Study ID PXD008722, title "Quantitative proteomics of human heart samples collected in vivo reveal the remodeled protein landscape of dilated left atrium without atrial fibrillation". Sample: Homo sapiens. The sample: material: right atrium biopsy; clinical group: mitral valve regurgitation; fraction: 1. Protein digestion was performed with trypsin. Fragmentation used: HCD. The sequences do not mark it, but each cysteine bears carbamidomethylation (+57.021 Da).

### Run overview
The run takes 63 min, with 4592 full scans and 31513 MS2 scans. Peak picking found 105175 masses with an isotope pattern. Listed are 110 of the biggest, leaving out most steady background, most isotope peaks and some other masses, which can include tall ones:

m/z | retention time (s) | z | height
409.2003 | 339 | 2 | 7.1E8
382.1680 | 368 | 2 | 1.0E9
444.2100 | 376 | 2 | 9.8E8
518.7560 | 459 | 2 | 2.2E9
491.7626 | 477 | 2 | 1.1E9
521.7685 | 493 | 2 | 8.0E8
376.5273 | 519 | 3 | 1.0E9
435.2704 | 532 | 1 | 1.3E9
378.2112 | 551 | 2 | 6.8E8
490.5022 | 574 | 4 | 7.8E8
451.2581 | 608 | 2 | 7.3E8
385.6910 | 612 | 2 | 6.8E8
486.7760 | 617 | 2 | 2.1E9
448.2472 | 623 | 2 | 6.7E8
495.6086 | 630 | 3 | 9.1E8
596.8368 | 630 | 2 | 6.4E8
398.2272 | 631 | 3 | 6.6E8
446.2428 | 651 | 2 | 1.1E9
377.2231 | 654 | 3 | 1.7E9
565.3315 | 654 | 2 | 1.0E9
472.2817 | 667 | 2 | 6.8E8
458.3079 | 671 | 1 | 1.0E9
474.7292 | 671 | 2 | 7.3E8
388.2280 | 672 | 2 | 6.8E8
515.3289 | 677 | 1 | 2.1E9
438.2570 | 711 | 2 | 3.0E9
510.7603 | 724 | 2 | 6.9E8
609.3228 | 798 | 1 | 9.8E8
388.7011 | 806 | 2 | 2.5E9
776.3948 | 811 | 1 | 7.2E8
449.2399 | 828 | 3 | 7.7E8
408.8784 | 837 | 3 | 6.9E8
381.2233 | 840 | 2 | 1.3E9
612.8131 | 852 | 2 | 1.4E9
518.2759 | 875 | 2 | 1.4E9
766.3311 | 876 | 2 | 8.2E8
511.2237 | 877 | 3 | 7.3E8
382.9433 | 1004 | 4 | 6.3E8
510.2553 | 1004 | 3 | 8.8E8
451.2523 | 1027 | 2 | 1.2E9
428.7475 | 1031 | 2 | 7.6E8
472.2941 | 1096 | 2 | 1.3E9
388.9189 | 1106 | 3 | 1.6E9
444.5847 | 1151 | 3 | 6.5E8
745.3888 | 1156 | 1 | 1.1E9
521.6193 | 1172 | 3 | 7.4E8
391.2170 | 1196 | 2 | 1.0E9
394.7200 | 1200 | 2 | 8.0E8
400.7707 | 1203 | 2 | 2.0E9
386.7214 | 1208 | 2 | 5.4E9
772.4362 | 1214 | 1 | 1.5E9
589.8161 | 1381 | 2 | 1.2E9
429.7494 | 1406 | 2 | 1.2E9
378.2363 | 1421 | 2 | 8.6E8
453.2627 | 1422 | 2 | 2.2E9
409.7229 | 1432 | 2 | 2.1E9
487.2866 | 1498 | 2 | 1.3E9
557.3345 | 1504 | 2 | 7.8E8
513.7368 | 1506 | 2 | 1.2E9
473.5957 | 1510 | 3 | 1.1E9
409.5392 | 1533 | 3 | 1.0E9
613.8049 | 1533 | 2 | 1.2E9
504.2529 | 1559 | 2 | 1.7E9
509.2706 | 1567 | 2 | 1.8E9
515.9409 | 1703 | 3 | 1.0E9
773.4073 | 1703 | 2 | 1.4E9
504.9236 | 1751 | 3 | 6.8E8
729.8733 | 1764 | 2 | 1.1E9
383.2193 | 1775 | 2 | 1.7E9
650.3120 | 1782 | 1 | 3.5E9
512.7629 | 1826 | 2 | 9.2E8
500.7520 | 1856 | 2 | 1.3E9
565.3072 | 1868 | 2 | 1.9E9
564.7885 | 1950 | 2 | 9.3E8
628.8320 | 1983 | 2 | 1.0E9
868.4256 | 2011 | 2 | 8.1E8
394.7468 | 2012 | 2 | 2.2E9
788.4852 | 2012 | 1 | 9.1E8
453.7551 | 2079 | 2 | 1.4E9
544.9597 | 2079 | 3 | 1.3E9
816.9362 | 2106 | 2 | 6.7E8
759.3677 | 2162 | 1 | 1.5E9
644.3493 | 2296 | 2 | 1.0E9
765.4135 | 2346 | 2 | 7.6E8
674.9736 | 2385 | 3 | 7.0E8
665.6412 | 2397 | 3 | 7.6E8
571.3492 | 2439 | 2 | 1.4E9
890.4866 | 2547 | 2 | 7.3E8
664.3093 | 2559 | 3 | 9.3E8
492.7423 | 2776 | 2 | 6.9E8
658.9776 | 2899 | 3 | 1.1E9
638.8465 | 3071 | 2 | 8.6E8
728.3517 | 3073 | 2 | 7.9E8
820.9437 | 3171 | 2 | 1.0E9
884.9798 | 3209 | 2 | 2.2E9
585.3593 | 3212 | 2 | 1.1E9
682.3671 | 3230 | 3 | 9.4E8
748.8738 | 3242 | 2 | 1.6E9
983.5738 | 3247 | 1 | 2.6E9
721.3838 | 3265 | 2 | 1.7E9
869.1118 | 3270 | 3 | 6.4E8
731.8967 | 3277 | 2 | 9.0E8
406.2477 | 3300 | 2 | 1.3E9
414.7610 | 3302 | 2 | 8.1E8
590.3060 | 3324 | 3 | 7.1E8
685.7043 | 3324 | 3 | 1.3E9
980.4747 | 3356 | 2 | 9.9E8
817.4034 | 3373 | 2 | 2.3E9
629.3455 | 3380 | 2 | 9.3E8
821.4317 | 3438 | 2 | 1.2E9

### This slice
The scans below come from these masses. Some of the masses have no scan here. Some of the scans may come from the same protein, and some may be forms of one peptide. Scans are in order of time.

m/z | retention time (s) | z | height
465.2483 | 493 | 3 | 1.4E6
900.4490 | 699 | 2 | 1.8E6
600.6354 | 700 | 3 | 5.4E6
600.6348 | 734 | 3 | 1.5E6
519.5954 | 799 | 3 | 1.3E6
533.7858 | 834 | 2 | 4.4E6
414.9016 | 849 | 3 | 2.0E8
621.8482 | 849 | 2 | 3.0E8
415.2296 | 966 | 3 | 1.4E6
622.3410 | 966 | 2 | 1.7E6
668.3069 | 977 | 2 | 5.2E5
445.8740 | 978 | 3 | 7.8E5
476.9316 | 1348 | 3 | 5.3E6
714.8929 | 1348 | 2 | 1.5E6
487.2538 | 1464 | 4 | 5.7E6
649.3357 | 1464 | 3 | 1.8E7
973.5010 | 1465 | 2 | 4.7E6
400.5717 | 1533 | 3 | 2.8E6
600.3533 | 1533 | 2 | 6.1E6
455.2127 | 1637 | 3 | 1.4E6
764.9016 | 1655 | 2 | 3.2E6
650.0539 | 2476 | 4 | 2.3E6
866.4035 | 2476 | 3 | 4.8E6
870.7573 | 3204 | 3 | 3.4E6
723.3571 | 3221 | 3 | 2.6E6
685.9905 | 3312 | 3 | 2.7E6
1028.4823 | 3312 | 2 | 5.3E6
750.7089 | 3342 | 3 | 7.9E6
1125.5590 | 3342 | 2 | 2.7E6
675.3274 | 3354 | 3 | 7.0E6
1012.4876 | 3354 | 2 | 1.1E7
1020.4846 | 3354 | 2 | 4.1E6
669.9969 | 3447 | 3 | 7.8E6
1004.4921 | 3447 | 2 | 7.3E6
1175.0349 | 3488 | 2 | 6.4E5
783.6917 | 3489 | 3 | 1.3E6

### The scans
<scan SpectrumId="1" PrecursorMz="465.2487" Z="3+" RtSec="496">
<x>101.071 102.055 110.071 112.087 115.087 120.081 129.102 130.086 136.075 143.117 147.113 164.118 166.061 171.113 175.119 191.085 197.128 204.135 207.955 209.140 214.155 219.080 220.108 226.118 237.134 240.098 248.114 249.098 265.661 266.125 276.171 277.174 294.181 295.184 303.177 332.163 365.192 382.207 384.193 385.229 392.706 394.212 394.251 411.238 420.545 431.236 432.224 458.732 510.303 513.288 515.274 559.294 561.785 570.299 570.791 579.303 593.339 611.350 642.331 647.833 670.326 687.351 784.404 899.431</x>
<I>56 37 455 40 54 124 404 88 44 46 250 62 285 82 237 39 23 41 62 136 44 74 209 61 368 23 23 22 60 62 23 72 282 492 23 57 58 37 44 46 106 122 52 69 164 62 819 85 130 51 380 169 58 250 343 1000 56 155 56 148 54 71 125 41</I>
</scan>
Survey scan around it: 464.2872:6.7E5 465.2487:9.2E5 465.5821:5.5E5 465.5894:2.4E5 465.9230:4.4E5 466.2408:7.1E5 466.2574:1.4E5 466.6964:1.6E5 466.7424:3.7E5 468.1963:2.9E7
Suggested sequence: VHQLEQEQARR [0.99]
From: BSD domain-containing protein 1 (BSDC1, Q9NW68)
Fragment matches: immonium Q 101.071 | immonium E 102.055 | immonium H 110.071 | immonium R-NH3 112.087 | y1 175.119 | a2 209.140 | b2 237.134 | y4^2 265.661 | HQ internal 266.125 | b3 365.192 | y3-NH3 385.229 | y6^2 394.212 | y10^3 432.224 | y7^2 458.732 | y4-NH3 513.288 | y8^2 515.274 | y9-H2O^2 570.299 | y9-NH3^2 570.791 | y9^2 579.303 | y5-NH3 642.331 | y10^2 647.833 | y7-NH3 899.431

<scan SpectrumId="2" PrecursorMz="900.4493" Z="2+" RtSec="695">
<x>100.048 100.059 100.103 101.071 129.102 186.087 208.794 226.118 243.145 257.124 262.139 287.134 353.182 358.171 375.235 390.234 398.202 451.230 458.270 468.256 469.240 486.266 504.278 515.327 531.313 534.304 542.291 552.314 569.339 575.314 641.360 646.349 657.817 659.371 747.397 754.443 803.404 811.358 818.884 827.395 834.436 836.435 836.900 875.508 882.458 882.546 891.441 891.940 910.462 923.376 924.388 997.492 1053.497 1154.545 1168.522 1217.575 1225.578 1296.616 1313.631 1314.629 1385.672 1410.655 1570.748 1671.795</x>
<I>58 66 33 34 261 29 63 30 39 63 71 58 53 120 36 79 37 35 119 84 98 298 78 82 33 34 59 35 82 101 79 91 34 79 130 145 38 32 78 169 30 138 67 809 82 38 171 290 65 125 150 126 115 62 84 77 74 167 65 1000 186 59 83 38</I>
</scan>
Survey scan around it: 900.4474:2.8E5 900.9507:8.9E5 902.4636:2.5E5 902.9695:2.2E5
Suggested sequence: KTGQAPGYSYTAANKN[+0.9840]K [0.98]
From: Cytochrome c (CYCS, P99999)
Fragment matches: immonium Q 101.071 | y1-H2O 129.102 | GQ internal 186.087 | APG internal 226.118 | NK internal 243.145 | GQA internal 257.124 | y2 262.139 | TGQ internal 287.134 | NKN[+0.9840] internal 358.171 | y3 390.234 | b4-NH3 398.202 | a5 458.270 | b5-H2O 468.256 | b5-NH3 469.240 | b5 486.266 | y4 504.278 | y5 575.314 | y6 646.349 | y12^2 657.817 | y7 747.397 | b8 803.404 | b16-NH3^2 818.884 | b16^2 827.395 | p-H2O^2 891.441 | p-NH3^2 891.940 | y8 910.462 | y9 997.492 | b10 1053.497 | b11 1154.545 | y11 1217.575 | b12 1225.578 | b13 1296.616 | y12 1314.629 | y13 1385.672 | b14 1410.655 | y15 1570.748 | y16 1671.795

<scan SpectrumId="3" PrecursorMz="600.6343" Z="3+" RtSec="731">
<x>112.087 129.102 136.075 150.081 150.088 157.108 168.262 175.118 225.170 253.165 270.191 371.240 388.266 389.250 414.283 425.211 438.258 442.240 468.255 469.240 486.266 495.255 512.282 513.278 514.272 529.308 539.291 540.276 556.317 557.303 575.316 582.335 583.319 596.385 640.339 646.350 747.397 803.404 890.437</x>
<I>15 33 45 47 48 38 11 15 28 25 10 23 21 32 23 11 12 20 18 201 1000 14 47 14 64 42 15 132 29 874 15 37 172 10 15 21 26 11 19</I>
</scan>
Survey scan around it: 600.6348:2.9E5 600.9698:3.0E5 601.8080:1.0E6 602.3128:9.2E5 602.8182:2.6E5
The same neutral mass as scan 2, in a different charge state. A modification may sit on another residue here, which would move the fragments between the two sites. Recurring here: scan 2's b5, b8, y5, y6 and y7.
Suggested sequence: KTGQAPGYSYTAAN[+0.9840]KNK [0.90]
From: Cytochrome c (CYCS, P99999)
Fragment matches: y1-H2O 129.102 | immonium Y 136.075 | y3-H2O 371.240 | y3 389.250 | b5-H2O 468.255 | b5-NH3 469.240 | b5 486.266 | y5 575.316 | b6 583.319 | b7 640.339 | y6 646.350 | y7 747.397 | b8 803.404 | b9 890.437

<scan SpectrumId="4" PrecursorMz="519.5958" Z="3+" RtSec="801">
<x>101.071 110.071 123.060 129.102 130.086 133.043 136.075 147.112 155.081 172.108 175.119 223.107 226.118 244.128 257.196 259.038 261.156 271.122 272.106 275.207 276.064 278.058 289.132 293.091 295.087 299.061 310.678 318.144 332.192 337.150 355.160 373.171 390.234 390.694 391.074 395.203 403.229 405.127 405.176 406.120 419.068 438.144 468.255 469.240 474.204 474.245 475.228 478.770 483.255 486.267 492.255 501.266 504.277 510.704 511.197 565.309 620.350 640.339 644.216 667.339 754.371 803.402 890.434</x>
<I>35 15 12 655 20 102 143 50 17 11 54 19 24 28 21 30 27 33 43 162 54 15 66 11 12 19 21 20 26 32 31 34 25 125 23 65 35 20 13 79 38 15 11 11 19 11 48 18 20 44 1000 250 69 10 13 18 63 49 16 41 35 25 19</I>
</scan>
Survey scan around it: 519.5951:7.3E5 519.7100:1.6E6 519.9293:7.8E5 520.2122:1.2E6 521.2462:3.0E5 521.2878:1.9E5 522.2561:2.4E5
Compared with scan 3, this peptide measures about 243.12 Da lighter. Shared peaks include scan 3's b5, b7, b8 and b9. Shifted by that mass: scan 3's y5 to 332.192 (y3 here), y6 to 403.229 (y4 here), y7 to 504.277 (y5 here).
Suggested sequence: KTGQAPGYSYTAANK [0.99]
From: Cytochrome c (CYCS, P99999)
Fragment matches: immonium Q 101.071 | y1-H2O 129.102 | y1-NH3 130.086 | immonium Y 136.075 | y1 147.112 | y2-NH3 244.128 | y2 261.156 | y3 332.192 | y4 403.229 | b5-H2O 468.255 | b5-NH3 469.240 | b5 486.267 | y5 504.277 | b6-H2O 565.309 | b7 640.339 | y6 667.339 | y7 754.371 | b8 803.402 | b9 890.434

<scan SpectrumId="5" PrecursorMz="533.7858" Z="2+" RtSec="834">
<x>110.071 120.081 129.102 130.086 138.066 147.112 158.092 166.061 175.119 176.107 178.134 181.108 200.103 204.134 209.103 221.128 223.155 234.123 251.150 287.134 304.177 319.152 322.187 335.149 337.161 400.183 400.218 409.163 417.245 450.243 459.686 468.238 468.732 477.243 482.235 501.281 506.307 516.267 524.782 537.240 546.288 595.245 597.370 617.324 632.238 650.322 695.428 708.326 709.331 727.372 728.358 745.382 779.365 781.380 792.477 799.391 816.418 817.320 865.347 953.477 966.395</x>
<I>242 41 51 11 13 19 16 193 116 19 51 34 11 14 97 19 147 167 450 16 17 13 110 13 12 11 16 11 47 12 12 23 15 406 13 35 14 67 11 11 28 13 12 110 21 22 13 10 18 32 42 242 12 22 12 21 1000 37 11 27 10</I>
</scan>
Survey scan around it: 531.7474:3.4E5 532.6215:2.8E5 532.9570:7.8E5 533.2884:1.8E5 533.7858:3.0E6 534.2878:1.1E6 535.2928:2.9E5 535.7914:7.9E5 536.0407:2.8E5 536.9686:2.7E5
Suggested sequence: LHAQAELER [0.99]
From: Syncoilin (SYNC, Q9H7C4)
Fragment matches: immonium H 110.071 | y1-NH3 158.092 | y1 175.119 | AQ internal 200.103 | a2 223.155 | b2 251.150 | y2-NH3 287.134 | b3-H2O 304.177 | b3 322.187 | AQAE internal 400.183 | y3-NH3 400.218 | y3 417.245 | b4 450.243 | y8-H2O^2 468.238 | y8-NH3^2 468.732 | y8^2 477.243 | p-H2O^2 524.782 | y4 546.288 | y5 617.324 | b6 650.322 | y6-H2O 727.372 | y6-NH3 728.358 | y6 745.382 | y7-NH3 799.391 | y7 816.418 | y8 953.477
Likely co-fragmented peptide: HAQEELPPPPPQKK (3+, m/z 532.62): y1 147.112 | b2 209.103 | b3 337.161 | b5 595.245 | y5 597.370 | b6 708.326

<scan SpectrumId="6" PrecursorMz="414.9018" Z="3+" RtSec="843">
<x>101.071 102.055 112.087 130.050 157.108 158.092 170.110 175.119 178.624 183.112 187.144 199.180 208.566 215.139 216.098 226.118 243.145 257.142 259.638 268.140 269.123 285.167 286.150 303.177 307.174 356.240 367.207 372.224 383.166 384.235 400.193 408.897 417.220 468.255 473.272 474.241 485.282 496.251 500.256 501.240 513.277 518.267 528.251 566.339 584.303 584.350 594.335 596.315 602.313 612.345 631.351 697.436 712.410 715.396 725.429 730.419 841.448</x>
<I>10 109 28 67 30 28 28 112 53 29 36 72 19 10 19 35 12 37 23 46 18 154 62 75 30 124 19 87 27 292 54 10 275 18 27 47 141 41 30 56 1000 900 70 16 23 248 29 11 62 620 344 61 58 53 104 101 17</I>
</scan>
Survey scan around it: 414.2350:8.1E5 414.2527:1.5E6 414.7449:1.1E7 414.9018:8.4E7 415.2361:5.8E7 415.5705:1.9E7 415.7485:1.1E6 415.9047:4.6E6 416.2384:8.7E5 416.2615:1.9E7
Suggested sequence: RQVEVLTNQR [0.99]
From: Desmin (DES, P17661)
Fragment matches: immonium Q 101.071 | immonium E 102.055 | immonium R-NH3 112.087 | y1-H2O 157.108 | y1-NH3 158.092 | y1 175.119 | LT-CO internal 187.144 | LT internal 215.139 | TN internal 216.098 | b4^2 257.142 | y4^2 259.638 | b2-NH3 268.140 | b2 285.167 | y2-NH3 286.150 | y2 303.177 | y5-H2O^2 307.174 | a3 356.240 | b3-NH3 367.207 | b3 384.235 | y3-NH3 400.193 | p-H2O^3 408.897 | y3 417.220 | a4 485.282 | b4-NH3 496.251 | y4-H2O 500.256 | y4-NH3 501.240 | b4 513.277 | y4 518.267 | a5 584.350 | b5-H2O 594.335 | b5 612.345 | y5 631.351 | a6 697.436 | y6-H2O 712.410 | b6 725.429 | y6 730.419 | y7-H2O 841.448

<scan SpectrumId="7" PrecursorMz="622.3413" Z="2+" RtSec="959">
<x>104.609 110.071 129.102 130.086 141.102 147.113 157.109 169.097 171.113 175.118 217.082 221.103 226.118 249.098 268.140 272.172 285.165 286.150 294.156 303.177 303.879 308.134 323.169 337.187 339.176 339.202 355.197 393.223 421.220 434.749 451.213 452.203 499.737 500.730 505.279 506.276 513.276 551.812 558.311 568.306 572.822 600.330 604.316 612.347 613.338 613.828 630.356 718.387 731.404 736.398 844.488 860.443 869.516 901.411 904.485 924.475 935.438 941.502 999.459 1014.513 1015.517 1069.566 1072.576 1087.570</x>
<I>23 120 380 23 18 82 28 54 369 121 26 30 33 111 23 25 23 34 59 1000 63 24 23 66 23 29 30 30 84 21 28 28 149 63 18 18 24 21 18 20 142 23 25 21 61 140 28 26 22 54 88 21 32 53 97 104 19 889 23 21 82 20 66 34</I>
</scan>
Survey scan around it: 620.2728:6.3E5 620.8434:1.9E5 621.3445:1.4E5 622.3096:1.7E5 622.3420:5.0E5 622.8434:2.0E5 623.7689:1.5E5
Compared with scan 6, this peptide measures about 0.98 Da heavier. Shared peaks include scan 6's b2, b4, b5, y1 and y2. Moved by the same mass: that scan's y6 to 731.404.
Suggested sequence: RQVEVLTN[+0.9840]QR [0.99]
From: Desmin (DES, P17661)
Fragment matches: y1-H2O 157.109 | y1 175.118 | TN[+0.9840] internal 217.082 | b2-NH3 268.140 | b2 285.165 | y2-NH3 286.150 | y2 303.177 | b4 513.276 | b5 612.347 | p-H2O^2 613.338 | p-NH3^2 613.828 | y6 731.404 | y7 860.443 | b8-NH3 924.475 | b8 941.502 | b9 1069.566 | y9 1087.570

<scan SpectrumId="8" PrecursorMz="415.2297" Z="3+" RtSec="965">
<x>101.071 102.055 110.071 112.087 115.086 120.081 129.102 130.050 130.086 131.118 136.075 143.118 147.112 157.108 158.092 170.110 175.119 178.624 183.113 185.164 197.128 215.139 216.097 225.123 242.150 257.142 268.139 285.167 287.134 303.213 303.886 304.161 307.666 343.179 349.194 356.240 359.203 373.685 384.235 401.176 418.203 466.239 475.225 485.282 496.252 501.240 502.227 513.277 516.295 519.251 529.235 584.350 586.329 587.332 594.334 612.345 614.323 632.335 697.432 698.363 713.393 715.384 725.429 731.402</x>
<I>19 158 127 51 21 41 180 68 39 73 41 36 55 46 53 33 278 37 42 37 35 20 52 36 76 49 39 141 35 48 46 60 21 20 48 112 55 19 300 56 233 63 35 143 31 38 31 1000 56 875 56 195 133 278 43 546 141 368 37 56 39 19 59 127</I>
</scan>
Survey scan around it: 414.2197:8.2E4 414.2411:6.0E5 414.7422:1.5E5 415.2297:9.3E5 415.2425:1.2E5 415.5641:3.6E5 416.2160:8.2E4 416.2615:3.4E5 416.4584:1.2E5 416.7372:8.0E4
Same neutral mass as scan 7, at another charge and at about the same time. A modification may sit on another residue here, which would move the fragments between the two sites. Shared peaks include that scan's b2, b4, b5, y1 and y6.
Suggested sequence: RQVEVLTNQ[+0.9840]R [0.99]
From: Desmin (DES, P17661)
Fragment matches: immonium Q 101.071 | immonium E 102.055 | immonium R-NH3 112.087 | y1-H2O 157.108 | y1-NH3 158.092 | y1 175.119 | LT-H2O internal 197.128 | LT internal 215.139 | TN internal 216.097 | b4^2 257.142 | b2-NH3 268.139 | b2 285.167 | y2-NH3 287.134 | y2 304.161 | y5-H2O^2 307.666 | a3 356.240 | b3 384.235 | y3-NH3 401.176 | y3 418.203 | a4 485.282 | b4-NH3 496.252 | y4-H2O 501.240 | y4-NH3 502.227 | b4 513.277 | y4 519.251 | a5 584.350 | b5-H2O 594.334 | b5 612.345 | y5-H2O 614.323 | y5 632.335 | a6 697.432 | y6-H2O 713.393 | b6 725.429 | y6 731.402

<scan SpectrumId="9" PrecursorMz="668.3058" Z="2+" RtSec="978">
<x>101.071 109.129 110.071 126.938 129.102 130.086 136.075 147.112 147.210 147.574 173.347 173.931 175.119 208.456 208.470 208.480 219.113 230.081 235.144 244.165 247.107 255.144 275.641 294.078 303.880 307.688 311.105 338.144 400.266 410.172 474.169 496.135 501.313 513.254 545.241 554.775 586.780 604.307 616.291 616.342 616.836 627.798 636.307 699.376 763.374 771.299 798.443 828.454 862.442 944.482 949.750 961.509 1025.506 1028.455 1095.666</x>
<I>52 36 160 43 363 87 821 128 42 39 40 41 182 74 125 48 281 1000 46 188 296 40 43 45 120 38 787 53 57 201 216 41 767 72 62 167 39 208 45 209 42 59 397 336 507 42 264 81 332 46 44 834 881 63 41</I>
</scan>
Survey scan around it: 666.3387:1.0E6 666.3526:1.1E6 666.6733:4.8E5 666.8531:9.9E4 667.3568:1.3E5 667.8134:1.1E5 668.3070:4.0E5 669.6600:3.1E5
Suggested sequence: YM[+15.9949]YVM[+15.9949]DTRPK [0.99]
From: Phosphatidylinositol-3,5-bisphosphate 3-phosphatase MTMR6 (MTMR6, Q9Y217)
Fragment matches: y1-H2O 129.102 | y1-NH3 130.086 | immonium Y 136.075 | y1 147.112 | y2 244.165 | b2-CH4SO 247.107 | b2 311.105 | y3 400.266 | b3-CH4SO 410.172 | b3 474.169 | y4 501.313 | y8^2 513.254 | y9-CH4SO^2 554.775 | y9^2 586.780 | y5 616.342 | p-CH4SO^2 636.307 | y6-CH4SO 699.376 | y6 763.374 | b6-CH4SO 771.299 | y7-CH4SO 798.443 | y7 862.442 | y8-CH4SO 961.509 | y8 1025.506 | b8-CH4SO 1028.455

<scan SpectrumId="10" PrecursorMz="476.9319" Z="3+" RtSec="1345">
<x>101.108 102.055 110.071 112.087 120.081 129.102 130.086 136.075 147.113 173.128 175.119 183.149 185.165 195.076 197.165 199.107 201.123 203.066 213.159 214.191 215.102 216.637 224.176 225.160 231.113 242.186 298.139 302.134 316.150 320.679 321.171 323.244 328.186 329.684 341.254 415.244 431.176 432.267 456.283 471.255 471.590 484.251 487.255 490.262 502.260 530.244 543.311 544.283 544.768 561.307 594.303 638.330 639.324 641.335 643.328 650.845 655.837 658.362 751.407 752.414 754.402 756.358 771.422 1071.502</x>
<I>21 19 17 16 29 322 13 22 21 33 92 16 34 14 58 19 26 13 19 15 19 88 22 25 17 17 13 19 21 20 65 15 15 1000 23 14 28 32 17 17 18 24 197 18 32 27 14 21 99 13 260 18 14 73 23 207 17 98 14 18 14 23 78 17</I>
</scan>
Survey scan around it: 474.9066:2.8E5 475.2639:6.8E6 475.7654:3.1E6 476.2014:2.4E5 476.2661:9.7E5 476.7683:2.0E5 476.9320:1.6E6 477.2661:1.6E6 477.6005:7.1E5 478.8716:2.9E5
Suggested sequence: KLVDSLDPETRR [0.99]
From: Mitochondrial intermediate peptidase (MIPEP, Q99797)
Fragment matches: a1 101.108 | immonium E 102.055 | immonium R-NH3 112.087 | SL-CO internal 173.128 | y1 175.119 | LV-CO internal 185.165 | SL internal 201.123 | DS internal 203.066 | LV internal 213.159 | a2 214.191 | VD internal 215.102 | y3^2 216.637 | b2-H2O 224.176 | b2-NH3 225.160 | b2 242.186 | DSL-H2O internal 298.139 | VDS internal 302.134 | DSL internal 316.150 | y5-H2O^2 320.679 | y5-NH3^2 321.171 | b3-H2O 323.244 | LVD internal 328.186 | y5^2 329.684 | b3 341.254 | y3-NH3 415.244 | DSLD internal 431.176 | y3 432.267 | b4 456.283 | p-NH3^3 471.255 | p-NH3^3 M+1 471.590 | PETR internal 484.251 | y8^2 487.255 | b9-H2O^2 490.262 | b5 543.311 | y4-NH3 544.283 | y9^2 544.768 | y4 561.307 | y10^2 594.303 | y5-NH3 641.335 | y11^2 650.845 | y5 658.362 | b7-NH3 754.402 | y6-NH3 756.358 | b7 771.422 | y9-NH3 1071.502

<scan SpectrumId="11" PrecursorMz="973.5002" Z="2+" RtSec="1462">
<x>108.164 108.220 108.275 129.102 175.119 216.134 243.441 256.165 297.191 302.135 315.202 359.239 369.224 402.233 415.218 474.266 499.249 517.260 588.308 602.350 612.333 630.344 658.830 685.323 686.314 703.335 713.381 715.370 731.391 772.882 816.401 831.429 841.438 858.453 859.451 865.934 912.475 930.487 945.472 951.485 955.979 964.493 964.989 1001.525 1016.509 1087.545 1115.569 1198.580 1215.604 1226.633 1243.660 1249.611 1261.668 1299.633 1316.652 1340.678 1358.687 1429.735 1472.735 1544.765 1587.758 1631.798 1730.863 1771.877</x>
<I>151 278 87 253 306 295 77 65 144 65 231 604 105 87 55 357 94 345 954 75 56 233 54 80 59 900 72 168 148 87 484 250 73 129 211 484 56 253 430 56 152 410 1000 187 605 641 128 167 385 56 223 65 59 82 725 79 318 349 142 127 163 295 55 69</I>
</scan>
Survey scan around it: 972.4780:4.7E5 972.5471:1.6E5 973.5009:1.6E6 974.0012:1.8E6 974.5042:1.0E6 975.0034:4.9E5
Suggested sequence: SKVSDLTQAANKN[+0.9840]NDALR [0.85]; SKVSDLTQAANKNN[+0.9840]DALR [0.15]
From: Desmin (DES, P17661)
Fragment matches under the best match: y1 175.119 | b2 216.134 | b3-H2O 297.191 | VSD internal 302.135 | b3 315.202 | y3 359.239 | b4 402.233 | VSDL internal 415.218 | y4 474.266 | b5-H2O 499.249 | b5 517.260 | y5 588.308 | a6 602.350 | b6-H2O 612.333 | b6 630.344 | y12^2 658.830 | y6-H2O 685.323 | y6-NH3 686.314 | y6 703.335 | b7-H2O 713.381 | y13^2 715.370 | b7 731.391 | y14^2 772.882 | y15^2 816.401 | y7 831.429 | b8-H2O 841.438 | b8 859.451 | y16^2 865.934 | b9-H2O 912.475 | b9 930.487 | y8 945.472 | p-H2O^2 964.493 | p-NH3^2 964.989 | b10 1001.525 | y9 1016.509 | y10 1087.545 | b11 1115.569 | y11-NH3 1198.580 | y11 1215.604 | b12-NH3 1226.633 | b12 1243.660 | y12-NH3 1299.633 | y12 1316.652 | b13-H2O 1340.678 | b13 1358.687 | y13 1429.735 | b14 1472.735 | y14 1544.765 | b15 1587.758 | y15 1631.798 | y16 1730.863 | b17 1771.877

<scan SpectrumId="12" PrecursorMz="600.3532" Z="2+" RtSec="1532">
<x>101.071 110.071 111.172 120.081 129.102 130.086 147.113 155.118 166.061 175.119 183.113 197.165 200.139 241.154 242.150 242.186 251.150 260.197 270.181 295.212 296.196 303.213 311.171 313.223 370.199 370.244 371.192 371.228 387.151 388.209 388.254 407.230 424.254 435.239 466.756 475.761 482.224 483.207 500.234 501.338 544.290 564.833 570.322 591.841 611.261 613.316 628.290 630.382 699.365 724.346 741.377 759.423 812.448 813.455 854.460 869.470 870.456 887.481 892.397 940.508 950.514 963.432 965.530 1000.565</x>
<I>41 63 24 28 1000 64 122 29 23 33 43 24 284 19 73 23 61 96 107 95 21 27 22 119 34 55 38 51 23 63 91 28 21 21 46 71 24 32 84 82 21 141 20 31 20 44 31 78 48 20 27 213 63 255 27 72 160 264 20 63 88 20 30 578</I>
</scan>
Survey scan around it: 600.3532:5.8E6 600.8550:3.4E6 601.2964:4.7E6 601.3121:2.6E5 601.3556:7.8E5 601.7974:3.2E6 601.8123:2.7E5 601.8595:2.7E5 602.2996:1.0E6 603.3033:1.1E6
Suggested sequence: AKLQEEIQLK [0.99]
From: Desmin (DES, P17661)
Fragment matches: immonium Q 101.071 | y1-H2O 129.102 | y1-NH3 130.086 | y1 147.113 | b2-NH3 183.113 | b2 200.139 | LQ internal 242.150 | y2-H2O 242.186 | y2 260.197 | b3-H2O 295.212 | b3-NH3 296.196 | b3 313.223 | y3-H2O 370.244 | LQE internal 371.192 | y3-NH3 371.228 | QEE internal 387.151 | y3 388.254 | b4-NH3 424.254 | y7-H2O^2 435.239 | LQEE internal 500.234 | y4 501.338 | y9^2 564.833 | b5 570.322 | p-NH3^2 591.841 | y5 630.382 | b6 699.365 | y6 759.423 | b7 812.448 | y7-H2O 869.470 | y7-NH3 870.456 | y7 887.481 | b8 940.508 | y8 1000.565

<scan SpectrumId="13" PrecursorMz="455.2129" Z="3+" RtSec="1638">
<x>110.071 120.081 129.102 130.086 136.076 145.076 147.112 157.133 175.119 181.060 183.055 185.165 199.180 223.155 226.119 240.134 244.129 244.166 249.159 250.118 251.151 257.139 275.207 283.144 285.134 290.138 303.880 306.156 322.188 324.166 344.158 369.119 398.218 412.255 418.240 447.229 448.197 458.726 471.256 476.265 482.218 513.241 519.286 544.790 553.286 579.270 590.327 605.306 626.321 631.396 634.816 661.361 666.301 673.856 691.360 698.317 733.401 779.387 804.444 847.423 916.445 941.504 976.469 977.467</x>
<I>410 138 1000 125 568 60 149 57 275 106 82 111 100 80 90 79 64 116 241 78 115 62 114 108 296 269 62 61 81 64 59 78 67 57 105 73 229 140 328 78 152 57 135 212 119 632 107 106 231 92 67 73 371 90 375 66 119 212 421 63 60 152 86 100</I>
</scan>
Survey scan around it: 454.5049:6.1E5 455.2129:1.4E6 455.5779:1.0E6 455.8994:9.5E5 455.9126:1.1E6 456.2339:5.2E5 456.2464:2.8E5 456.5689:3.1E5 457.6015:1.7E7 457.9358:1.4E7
Suggested sequence: NM[+15.9949]SVHLSPCFR [0.99]
From: Small ribosomal subunit protein uS17 (RPS11, P62280)
Fragment matches: immonium H 110.071 | immonium F 120.081 | y1 175.119 | y4^2 290.138 | SVH-H2O internal 306.156 | y2 322.188 | SVH internal 324.166 | y7^2 458.726 | y3 482.218 | y4 579.270 | y5 666.301 | y6 779.387 | y7 916.445

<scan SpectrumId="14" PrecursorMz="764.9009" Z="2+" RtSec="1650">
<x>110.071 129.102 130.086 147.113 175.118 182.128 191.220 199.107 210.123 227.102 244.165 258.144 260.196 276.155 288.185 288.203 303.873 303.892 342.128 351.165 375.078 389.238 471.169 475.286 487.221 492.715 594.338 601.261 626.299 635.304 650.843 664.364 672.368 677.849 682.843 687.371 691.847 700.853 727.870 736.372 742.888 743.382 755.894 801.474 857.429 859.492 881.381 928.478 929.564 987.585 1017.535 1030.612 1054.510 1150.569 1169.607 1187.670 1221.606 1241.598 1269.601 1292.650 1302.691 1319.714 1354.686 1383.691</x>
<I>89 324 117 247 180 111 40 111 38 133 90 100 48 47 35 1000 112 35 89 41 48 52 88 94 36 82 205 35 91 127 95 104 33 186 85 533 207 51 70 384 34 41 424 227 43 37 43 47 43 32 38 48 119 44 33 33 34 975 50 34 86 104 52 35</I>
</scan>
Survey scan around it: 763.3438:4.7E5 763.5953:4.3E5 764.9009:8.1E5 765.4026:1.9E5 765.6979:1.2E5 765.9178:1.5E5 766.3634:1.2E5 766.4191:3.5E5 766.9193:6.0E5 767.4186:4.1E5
Suggested sequence: VETLREEAPTDLR [0.90]
From: BSD domain-containing protein 1 (BSDC1, Q9NW68)
Fragment matches: y1 175.118 | y2 288.203 | y11^2 650.843 | y6 672.368 | b12^2 677.849 | p-H2O^2 755.894 | b7 857.429 | b8 928.478 | b11 1241.598 | b12 1354.686

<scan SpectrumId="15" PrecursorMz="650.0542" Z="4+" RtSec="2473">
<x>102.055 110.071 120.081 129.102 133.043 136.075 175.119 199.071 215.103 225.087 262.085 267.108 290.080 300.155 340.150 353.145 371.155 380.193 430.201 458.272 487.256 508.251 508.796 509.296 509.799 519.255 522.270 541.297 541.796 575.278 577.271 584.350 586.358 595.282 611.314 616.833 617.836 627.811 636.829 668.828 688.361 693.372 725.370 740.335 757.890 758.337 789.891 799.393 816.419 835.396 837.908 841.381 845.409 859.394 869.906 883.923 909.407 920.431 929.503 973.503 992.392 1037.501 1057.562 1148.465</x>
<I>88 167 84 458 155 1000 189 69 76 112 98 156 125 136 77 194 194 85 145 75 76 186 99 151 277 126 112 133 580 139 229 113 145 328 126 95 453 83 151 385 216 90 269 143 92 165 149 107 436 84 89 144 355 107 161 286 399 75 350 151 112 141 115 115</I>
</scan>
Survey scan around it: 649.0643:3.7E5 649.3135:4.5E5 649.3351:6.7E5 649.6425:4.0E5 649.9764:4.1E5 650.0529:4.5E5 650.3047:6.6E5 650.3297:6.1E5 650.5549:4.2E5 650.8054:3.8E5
Suggested sequence: HQ[+0.9840]IQSYTCEIDALKGTNDSLM[+15.9949]R [0.98]
From: Desmin (DES, P17661)
Fragment matches: immonium E 102.055 | immonium H 110.071 | immonium C(cam) 133.043 | immonium Y 136.075 | y1 175.119 | TC internal 262.085 | b2 267.108 | CE internal 290.080 | IDA internal 300.155 | b3 380.193 | b7^2 430.201 | y4-CH4SO 458.272 | y9-CH4SO^2 487.256 | b4 508.251 | y9^2 519.255 | y4 522.270 | b5-H2O 577.271 | b5 595.282 | y11^2 611.314 | y12-CH4SO^2 636.829 | y12^2 668.828 | y13-CH4SO^2 693.372 | y13^2 725.370 | b6-H2O 740.335 | y14-CH4SO^2 757.890 | y14^2 789.891 | y15-CH4SO^2 837.908 | b7-H2O 841.381 | y8-CH4SO 845.409 | b7 859.394 | y15^2 869.906 | y8 909.407 | y16^2 920.431 | y9-CH4SO 973.503 | y9 1037.501 | b9 1148.465

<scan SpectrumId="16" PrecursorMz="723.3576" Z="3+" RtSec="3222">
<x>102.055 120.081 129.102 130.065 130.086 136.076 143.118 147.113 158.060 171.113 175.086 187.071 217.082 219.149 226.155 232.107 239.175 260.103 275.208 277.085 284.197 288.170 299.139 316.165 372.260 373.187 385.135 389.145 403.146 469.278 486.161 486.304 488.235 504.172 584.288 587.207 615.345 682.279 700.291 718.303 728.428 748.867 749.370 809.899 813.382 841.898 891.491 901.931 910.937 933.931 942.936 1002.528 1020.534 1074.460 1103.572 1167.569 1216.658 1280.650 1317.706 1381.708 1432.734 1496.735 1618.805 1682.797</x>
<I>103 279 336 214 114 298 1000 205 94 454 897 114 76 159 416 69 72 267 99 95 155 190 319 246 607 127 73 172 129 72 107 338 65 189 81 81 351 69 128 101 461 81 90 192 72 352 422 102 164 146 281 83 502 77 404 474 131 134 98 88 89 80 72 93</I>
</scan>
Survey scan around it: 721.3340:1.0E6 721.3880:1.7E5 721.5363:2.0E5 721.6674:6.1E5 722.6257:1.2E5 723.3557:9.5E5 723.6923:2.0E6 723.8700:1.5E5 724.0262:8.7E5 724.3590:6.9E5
Suggested sequence: GIIW[+15.9949]GEDTLM[+15.9949]EYLENPKK [0.90]
From: Cytochrome c (CYCS, P99999)
Fragment matches: immonium E 102.055 | y1-H2O 129.102 | y1-NH3 130.086 | immonium Y 136.076 | a2 143.118 | y1 147.113 | b2 171.113 | GE internal 187.071 | DT internal 217.082 | PK internal 226.155 | W[+15.9949]G-CO internal 232.107 | W[+15.9949]G internal 260.103 | y2 275.208 | M[+15.9949]E internal 277.085 | b3 284.197 | IW[+15.9949]-CO internal 288.170 | IW[+15.9949] internal 316.165 | y3 372.260 | IW[+15.9949]G internal 373.187 | W[+15.9949]GE internal 389.145 | GEDT internal 403.146 | y4-NH3 469.278 | y4 486.304 | W[+15.9949]GED internal 504.172 | y9^2 584.288 | y5 615.345 | y6 728.428 | y12^2 748.867 | y12^2 M+1 749.370 | y14-CH4SO^2 809.899 | y13^2 813.382 | y14^2 841.898 | y7 891.491 | y15-CH4SO^2 910.937 | y15-H2O^2 933.931 | y15^2 942.936 | y8-H2O 1002.528 | y8 1020.534 | y9-CH4SO 1103.572 | y9 1167.569 | y10-CH4SO 1216.658 | y10 1280.650 | y11-CH4SO 1317.706 | y11 1381.708 | y12-CH4SO 1432.734 | y12 1496.735 | y14 1682.797

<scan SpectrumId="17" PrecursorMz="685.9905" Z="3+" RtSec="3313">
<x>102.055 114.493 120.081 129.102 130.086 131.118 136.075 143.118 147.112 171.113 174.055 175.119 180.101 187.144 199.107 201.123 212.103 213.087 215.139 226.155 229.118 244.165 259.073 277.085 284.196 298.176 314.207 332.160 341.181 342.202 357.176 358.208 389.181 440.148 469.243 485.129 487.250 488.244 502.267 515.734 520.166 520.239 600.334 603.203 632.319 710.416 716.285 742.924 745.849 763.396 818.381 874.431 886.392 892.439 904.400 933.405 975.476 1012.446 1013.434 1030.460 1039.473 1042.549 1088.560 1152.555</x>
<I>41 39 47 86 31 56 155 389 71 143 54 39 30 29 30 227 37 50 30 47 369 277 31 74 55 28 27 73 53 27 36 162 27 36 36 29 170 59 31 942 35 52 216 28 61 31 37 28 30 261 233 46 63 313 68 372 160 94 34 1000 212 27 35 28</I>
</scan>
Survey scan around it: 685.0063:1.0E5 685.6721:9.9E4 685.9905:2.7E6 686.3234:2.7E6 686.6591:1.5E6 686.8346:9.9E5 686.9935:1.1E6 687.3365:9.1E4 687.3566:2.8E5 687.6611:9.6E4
Relative to scan 16, this peptide measures about 112.10 Da lighter. Shared peaks include scan 16's b2, b3 and y1.
Suggested sequence: GIIW[+31.9898]GEDTLM[+15.9949]EYLENPK [0.90]
From: Cytochrome c (CYCS, P99999)
Fragment matches: immonium E 102.055 | y1-H2O 129.102 | y1-NH3 130.086 | immonium Y 136.075 | a2 143.118 | y1 147.112 | b2 171.113 | y2-H2O 226.155 | y2 244.165 | b3 284.196 | y3-NH3 341.181 | LEN internal 357.176 | y3 358.208 | IW[+31.9898]G internal 389.181 | M[+15.9949]EY internal 440.148 | y4-H2O 469.243 | y4 487.250 | y8-CH4SO^2 488.244 | b4 502.267 | W[+31.9898]GED internal 520.166 | y8^2 520.239 | y5 600.334 | y6 763.396 | y7-H2O 874.431 | b8-H2O 886.392 | y7 892.439 | b8 904.400 | y8-CH4SO 975.476 | y8 1039.473 | y9-CH4SO 1088.560 | y9 1152.555

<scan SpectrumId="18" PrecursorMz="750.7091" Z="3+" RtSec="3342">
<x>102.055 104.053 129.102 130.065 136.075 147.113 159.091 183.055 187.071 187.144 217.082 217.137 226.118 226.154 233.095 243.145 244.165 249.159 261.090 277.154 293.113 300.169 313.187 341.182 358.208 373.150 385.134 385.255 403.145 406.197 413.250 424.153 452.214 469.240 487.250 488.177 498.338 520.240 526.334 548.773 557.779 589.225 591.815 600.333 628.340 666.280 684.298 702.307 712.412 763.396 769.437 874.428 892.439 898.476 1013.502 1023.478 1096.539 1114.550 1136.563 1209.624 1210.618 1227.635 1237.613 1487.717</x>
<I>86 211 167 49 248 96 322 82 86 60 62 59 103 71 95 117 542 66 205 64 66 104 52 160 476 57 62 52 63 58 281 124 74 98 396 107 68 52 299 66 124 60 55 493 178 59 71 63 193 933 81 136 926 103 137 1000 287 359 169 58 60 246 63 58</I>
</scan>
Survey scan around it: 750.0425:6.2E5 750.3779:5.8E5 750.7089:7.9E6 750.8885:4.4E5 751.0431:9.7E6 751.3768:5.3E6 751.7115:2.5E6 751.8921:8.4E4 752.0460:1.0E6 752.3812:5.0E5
Compared with scan 17, this peptide measures about 194.16 Da heavier. Recurring here: that scan's y1, y2, y3, y4, y5, y6 and y7.
Suggested sequence: NKGIIWGEDTLMEYLENPK [0.99]
From: Cytochrome c (CYCS, P99999)
Fragment matches: immonium E 102.055 | immonium M 104.053 | y1-H2O 129.102 | immonium Y 136.075 | y1 147.113 | immonium W 159.091 | GE internal 187.071 | DT internal 217.082 | b2-NH3 226.118 | y2-H2O 226.154 | ME-CO internal 233.095 | b2 243.145 | y2 244.165 | YL-CO internal 249.159 | ME internal 261.090 | YL internal 277.154 | EY internal 293.113 | b3 300.169 | y3-NH3 341.182 | y3 358.208 | WGE internal 373.150 | a4 385.255 | GEDT internal 403.145 | EYL internal 406.197 | b4 413.250 | MEY internal 424.153 | y4-H2O 469.240 | y4 487.250 | WGED internal 488.177 | a5 498.338 | YLEN internal 520.240 | b5 526.334 | b10-H2O^2 548.773 | b10^2 557.779 | y5 600.333 | b6 712.412 | y6 763.396 | b7 769.437 | y7-H2O 874.428 | y7 892.439 | b8 898.476 | b9 1013.502 | y8 1023.478 | b10-H2O 1096.539 | b10 1114.550 | y9 1136.563 | b11-H2O 1209.624 | b11-NH3 1210.618 | b11 1227.635 | y10 1237.613 | b13 1487.717

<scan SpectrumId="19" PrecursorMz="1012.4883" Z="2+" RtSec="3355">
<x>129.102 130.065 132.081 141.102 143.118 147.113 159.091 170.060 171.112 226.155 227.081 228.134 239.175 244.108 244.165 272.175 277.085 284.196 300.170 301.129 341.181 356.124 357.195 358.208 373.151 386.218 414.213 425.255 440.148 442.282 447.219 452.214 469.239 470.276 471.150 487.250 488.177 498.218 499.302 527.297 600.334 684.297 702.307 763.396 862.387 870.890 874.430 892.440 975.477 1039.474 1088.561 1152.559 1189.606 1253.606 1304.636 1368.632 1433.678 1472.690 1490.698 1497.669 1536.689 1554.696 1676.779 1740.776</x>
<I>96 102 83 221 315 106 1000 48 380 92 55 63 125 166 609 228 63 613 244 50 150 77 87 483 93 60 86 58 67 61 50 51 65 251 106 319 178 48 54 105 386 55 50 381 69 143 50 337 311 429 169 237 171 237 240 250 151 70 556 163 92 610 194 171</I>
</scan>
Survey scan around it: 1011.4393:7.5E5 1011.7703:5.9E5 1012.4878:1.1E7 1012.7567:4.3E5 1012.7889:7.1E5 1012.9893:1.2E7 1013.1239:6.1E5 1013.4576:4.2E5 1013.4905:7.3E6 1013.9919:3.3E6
Compared with scan 17, the neutral mass is about 31.99 Da lighter. The peaks in common include scan 17's y2, y3, y4, y5, y6, y7, y8 and y9. Shifted by that mass: scan 17's b4 to 470.276.
Suggested sequence: GIIWGEDTLM[+15.9949]EYLENPK [0.99]
From: Cytochrome c (CYCS, P99999)
Fragment matches: y1-H2O 129.102 | a2 143.118 | y1 147.113 | immonium W 159.091 | b2 171.112 | y2-H2O 226.155 | WG internal 244.108 | y2 244.165 | IW-CO internal 272.175 | M[+15.9949]E internal 277.085 | b3 284.196 | IW internal 300.170 | y3-NH3 341.181 | y3 358.208 | WGE internal 373.151 | M[+15.9949]EY internal 440.148 | a4 442.282 | y4-H2O 469.239 | b4 470.276 | y4 487.250 | WGED internal 488.177 | a5 499.302 | b5 527.297 | y5 600.334 | y6 763.396 | y14^2 870.890 | y7-H2O 874.430 | y7 892.440 | y8-CH4SO 975.477 | y8 1039.474 | y9-CH4SO 1088.561 | y9 1152.559 | y10-CH4SO 1189.606 | y10 1253.606 | y11-CH4SO 1304.636 | y11 1368.632 | y12-CH4SO 1433.678 | y13-CH4SO 1490.698 | y12 1497.669 | y13-H2O 1536.689 | y13 1554.696 | y14-CH4SO 1676.779 | y14 1740.776

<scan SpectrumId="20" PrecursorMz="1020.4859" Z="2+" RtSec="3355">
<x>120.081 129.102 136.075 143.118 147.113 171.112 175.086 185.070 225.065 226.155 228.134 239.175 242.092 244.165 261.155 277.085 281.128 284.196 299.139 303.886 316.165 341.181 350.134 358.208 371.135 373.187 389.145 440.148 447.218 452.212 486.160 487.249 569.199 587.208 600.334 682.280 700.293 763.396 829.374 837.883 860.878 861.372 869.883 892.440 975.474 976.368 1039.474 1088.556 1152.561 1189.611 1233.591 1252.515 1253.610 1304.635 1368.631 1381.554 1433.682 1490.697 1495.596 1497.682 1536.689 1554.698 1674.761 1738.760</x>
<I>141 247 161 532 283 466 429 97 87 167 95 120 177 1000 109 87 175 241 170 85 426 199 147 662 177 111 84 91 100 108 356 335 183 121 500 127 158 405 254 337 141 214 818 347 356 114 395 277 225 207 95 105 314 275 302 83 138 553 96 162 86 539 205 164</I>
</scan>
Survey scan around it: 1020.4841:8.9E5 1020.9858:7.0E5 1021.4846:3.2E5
Compared with scan 19, this peptide measures about 16.00 Da heavier. Shared peaks include scan 19's y6, y7, y8, y9, y10, y11, y12 and y13.
Suggested sequence: GIIW[+15.9949]GEDTLM[+15.9949]EYLENPK [0.90]
From: Cytochrome c (CYCS, P99999)
Fragment matches: y1-H2O 129.102 | immonium Y 136.075 | a2 143.118 | y1 147.113 | b2 171.112 | y2-H2O 226.155 | y2 244.165 | M[+15.9949]E internal 277.085 | b3 284.196 | IW[+15.9949] internal 316.165 | y3-NH3 341.181 | y3 358.208 | W[+15.9949]GE-H2O internal 371.135 | IW[+15.9949]G internal 373.187 | W[+15.9949]GE internal 389.145 | M[+15.9949]EY internal 440.148 | y4 487.249 | y5 600.334 | y6 763.396 | y14-H2O^2 869.883 | y7 892.440 | y8-CH4SO 975.474 | y8 1039.474 | y9-CH4SO 1088.556 | y9 1152.561 | y10-CH4SO 1189.611 | y10 1253.610 | y11-CH4SO 1304.635 | y11 1368.631 | y12-CH4SO 1433.682 | y13-CH4SO 1490.697 | y12 1497.682 | y13-H2O 1536.689 | y13 1554.698 | y14-H2O 1738.760

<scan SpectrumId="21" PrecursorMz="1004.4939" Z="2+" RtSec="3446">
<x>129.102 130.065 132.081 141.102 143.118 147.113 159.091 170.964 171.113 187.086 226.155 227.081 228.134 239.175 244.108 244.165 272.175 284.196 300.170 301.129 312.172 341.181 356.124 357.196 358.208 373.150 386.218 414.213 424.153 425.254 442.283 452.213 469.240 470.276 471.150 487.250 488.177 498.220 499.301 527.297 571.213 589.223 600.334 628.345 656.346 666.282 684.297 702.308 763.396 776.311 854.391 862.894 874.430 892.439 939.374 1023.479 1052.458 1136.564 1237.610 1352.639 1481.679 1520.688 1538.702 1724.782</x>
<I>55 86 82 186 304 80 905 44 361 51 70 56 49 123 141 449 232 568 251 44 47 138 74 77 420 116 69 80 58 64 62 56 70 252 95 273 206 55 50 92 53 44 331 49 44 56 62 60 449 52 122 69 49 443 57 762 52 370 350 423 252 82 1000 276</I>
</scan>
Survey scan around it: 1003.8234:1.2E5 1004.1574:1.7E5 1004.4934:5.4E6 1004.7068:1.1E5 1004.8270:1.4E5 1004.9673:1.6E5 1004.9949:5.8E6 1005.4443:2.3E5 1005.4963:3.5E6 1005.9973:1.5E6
Against scan 19, the neutral mass is about 15.99 Da lighter. Shared peaks include scan 19's b5, y1, y2, y3, y4, y5, y6 and y7. Shifted by that mass: that scan's y8 to 1023.479, y9 to 1136.564, y10 to 1237.610, y11 to 1352.639, y12 to 1481.679.
Suggested sequence: GIIWGEDTLMEYLENPK [0.99]
From: Cytochrome c (CYCS, P99999)
Fragment matches: y1-H2O 129.102 | a2 143.118 | y1 147.113 | immonium W 159.091 | b2 171.113 | y2-H2O 226.155 | WG internal 244.108 | y2 244.165 | IW-CO internal 272.175 | b3 284.196 | IW internal 300.170 | y3-NH3 341.181 | y3 358.208 | WGE internal 373.150 | MEY internal 424.153 | a4 442.283 | y4-H2O 469.240 | b4 470.276 | y4 487.250 | WGED internal 488.177 | a5 499.301 | b5 527.297 | y5 600.334 | y6 763.396 | y14^2 862.894 | y7-H2O 874.430 | y7 892.439 | y8 1023.479 | y9 1136.564 | y10 1237.610 | y11 1352.639 | y12 1481.679 | y13-H2O 1520.688 | y13 1538.702 | y14 1724.782

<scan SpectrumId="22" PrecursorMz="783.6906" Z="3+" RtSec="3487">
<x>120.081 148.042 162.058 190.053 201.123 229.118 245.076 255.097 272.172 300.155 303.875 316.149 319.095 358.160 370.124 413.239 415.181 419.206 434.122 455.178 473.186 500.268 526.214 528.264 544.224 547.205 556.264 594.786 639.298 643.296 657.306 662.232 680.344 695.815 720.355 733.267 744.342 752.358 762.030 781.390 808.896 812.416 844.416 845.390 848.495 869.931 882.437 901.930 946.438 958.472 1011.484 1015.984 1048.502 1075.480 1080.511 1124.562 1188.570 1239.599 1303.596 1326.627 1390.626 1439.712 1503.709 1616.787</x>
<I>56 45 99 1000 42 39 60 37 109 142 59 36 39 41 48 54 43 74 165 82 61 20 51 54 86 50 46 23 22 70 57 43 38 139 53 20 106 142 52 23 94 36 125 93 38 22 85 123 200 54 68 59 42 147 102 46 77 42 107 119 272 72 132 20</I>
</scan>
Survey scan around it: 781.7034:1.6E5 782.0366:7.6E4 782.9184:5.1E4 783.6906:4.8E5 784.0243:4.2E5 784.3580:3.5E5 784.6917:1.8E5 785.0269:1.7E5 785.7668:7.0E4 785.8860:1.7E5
Suggested sequence: [+42.0106]-M[+15.9949]EDLDALLSDLETTTSHM[+15.9949]PR [0.99]
From: Transforming growth factor beta-1-induced transcript 1 protein (TGFB1I1, O43294)
Fragment matches: a1 162.058 | b1 190.053 | LS internal 201.123 | DL internal 229.118 | ED internal 245.076 | b2-CH4SO 255.097 | y2 272.172 | LDA internal 300.155 | LSD internal 316.149 | b2 319.095 | EDL internal 358.160 | b3-CH4SO 370.124 | LDAL internal 413.239 | DLDA internal 415.181 | y3 419.206 | b3 434.122 | EDLD internal 473.186 | b4 547.205 | y4 556.264 | y10^2 594.786 | y5 643.296 | b5 662.232 | y6-CH4SO 680.344 | y12^2 695.815 | y13-CH4SO^2 720.355 | b6 733.267 | y6 744.342 | y13^2 752.358 | y7-CH4SO 781.390 | y14^2 808.896 | y15-CH4SO^2 812.416 | y15^2 844.416 | y7 845.390 | y16-CH4SO^2 869.931 | y8-CH4SO 882.437 | y16^2 901.930 | y8 946.438 | y17^2 958.472 | y9-CH4SO 1011.484 | y18^2 1015.984 | y19-CH4SO^2 1048.502 | y9 1075.480 | y19^2 1080.511 | y10-CH4SO 1124.562 | y10 1188.570 | y11-CH4SO 1239.599 | y11 1303.596 | y12-CH4SO 1326.627 | y12 1390.626 | y13-CH4SO 1439.712 | y13 1503.709 | y14 1616.787

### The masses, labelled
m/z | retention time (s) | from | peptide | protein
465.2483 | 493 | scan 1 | VHQLEQEQARR | BSDC1
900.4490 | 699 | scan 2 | KTGQAPGYSYTAANKN[+0.9840]K | CYCS
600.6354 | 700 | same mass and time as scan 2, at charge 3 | KTGQAPGYSYTAANKN[+0.9840]K | CYCS
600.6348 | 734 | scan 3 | KTGQAPGYSYTAAN[+0.9840]KNK | CYCS
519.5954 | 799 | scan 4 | KTGQAPGYSYTAANK | CYCS
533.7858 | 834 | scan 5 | LHAQAELER | SYNC
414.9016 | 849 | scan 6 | RQVEVLTNQR | DES
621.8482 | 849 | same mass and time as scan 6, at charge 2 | RQVEVLTNQR | DES
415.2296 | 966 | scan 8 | RQVEVLTNQ[+0.9840]R | DES
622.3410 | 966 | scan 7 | RQVEVLTN[+0.9840]QR | DES
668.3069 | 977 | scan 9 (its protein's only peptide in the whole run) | YM[+15.9949]YVM[+15.9949]DTRPK | MTMR6 (rests on one peptide)
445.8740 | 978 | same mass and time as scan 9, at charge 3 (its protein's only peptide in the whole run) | YM[+15.9949]YVM[+15.9949]DTRPK | MTMR6 (rests on one peptide)
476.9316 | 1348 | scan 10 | KLVDSLDPETRR | MIPEP
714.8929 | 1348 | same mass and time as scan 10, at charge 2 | KLVDSLDPETRR | MIPEP
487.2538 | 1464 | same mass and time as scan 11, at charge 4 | SKVSDLTQAANKN[+0.9840]NDALR (site uncertain) | DES
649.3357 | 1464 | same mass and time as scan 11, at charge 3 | SKVSDLTQAANKN[+0.9840]NDALR (site uncertain) | DES
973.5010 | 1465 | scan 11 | SKVSDLTQAANKN[+0.9840]NDALR (site uncertain) | DES
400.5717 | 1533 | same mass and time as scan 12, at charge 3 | AKLQEEIQLK | DES
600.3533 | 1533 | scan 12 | AKLQEEIQLK | DES
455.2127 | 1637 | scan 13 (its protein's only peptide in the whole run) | NM[+15.9949]SVHLSPCFR | RPS11 (rests on one peptide)
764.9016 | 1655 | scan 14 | VETLREEAPTDLR | BSDC1
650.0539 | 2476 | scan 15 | HQ[+0.9840]IQSYTCEIDALKGTNDSLM[+15.9949]R | DES
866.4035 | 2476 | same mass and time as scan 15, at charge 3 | HQ[+0.9840]IQSYTCEIDALKGTNDSLM[+15.9949]R | DES
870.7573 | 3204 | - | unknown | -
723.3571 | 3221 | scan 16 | GIIW[+15.9949]GEDTLM[+15.9949]EYLENPKK | CYCS
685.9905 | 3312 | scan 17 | GIIW[+31.9898]GEDTLM[+15.9949]EYLENPK | CYCS
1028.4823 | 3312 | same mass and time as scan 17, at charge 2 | GIIW[+31.9898]GEDTLM[+15.9949]EYLENPK | CYCS
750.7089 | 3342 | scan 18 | NKGIIWGEDTLMEYLENPK | CYCS
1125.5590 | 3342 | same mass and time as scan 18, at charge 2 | NKGIIWGEDTLMEYLENPK | CYCS
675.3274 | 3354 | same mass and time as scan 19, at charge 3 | GIIWGEDTLM[+15.9949]EYLENPK | CYCS
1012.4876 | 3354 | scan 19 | GIIWGEDTLM[+15.9949]EYLENPK | CYCS
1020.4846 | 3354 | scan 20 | GIIW[+15.9949]GEDTLM[+15.9949]EYLENPK | CYCS
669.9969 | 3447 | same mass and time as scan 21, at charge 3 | GIIWGEDTLMEYLENPK | CYCS
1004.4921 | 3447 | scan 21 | GIIWGEDTLMEYLENPK | CYCS
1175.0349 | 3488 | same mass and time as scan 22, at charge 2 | [+42.0106]-M[+15.9949]EDLDALLSDLETTTSHM[+15.9949]PR | TGFB1I1
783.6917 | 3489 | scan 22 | [+42.0106]-M[+15.9949]EDLDALLSDLETTTSHM[+15.9949]PR | TGFB1I1

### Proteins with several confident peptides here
- Scans 1 and 14: 2 peptides of BSD domain-containing protein 1 (BSDC1, Q9NW68). These scans cover residues 194-204 and 354-366 of its 430 residues.
- Scans 2, 3, 4, 16, 17, 18, 19, 20 and 21: 5 peptides of Cytochrome c (CYCS, P99999). These scans cover residues 40-74 of its 105 residues.
- Scans 6, 7, 8, 11, 12 and 15: 4 peptides of Desmin (DES, P17661). These scans cover residues 164-173, 192-201, 298-315 and 326-347 of its 470 residues.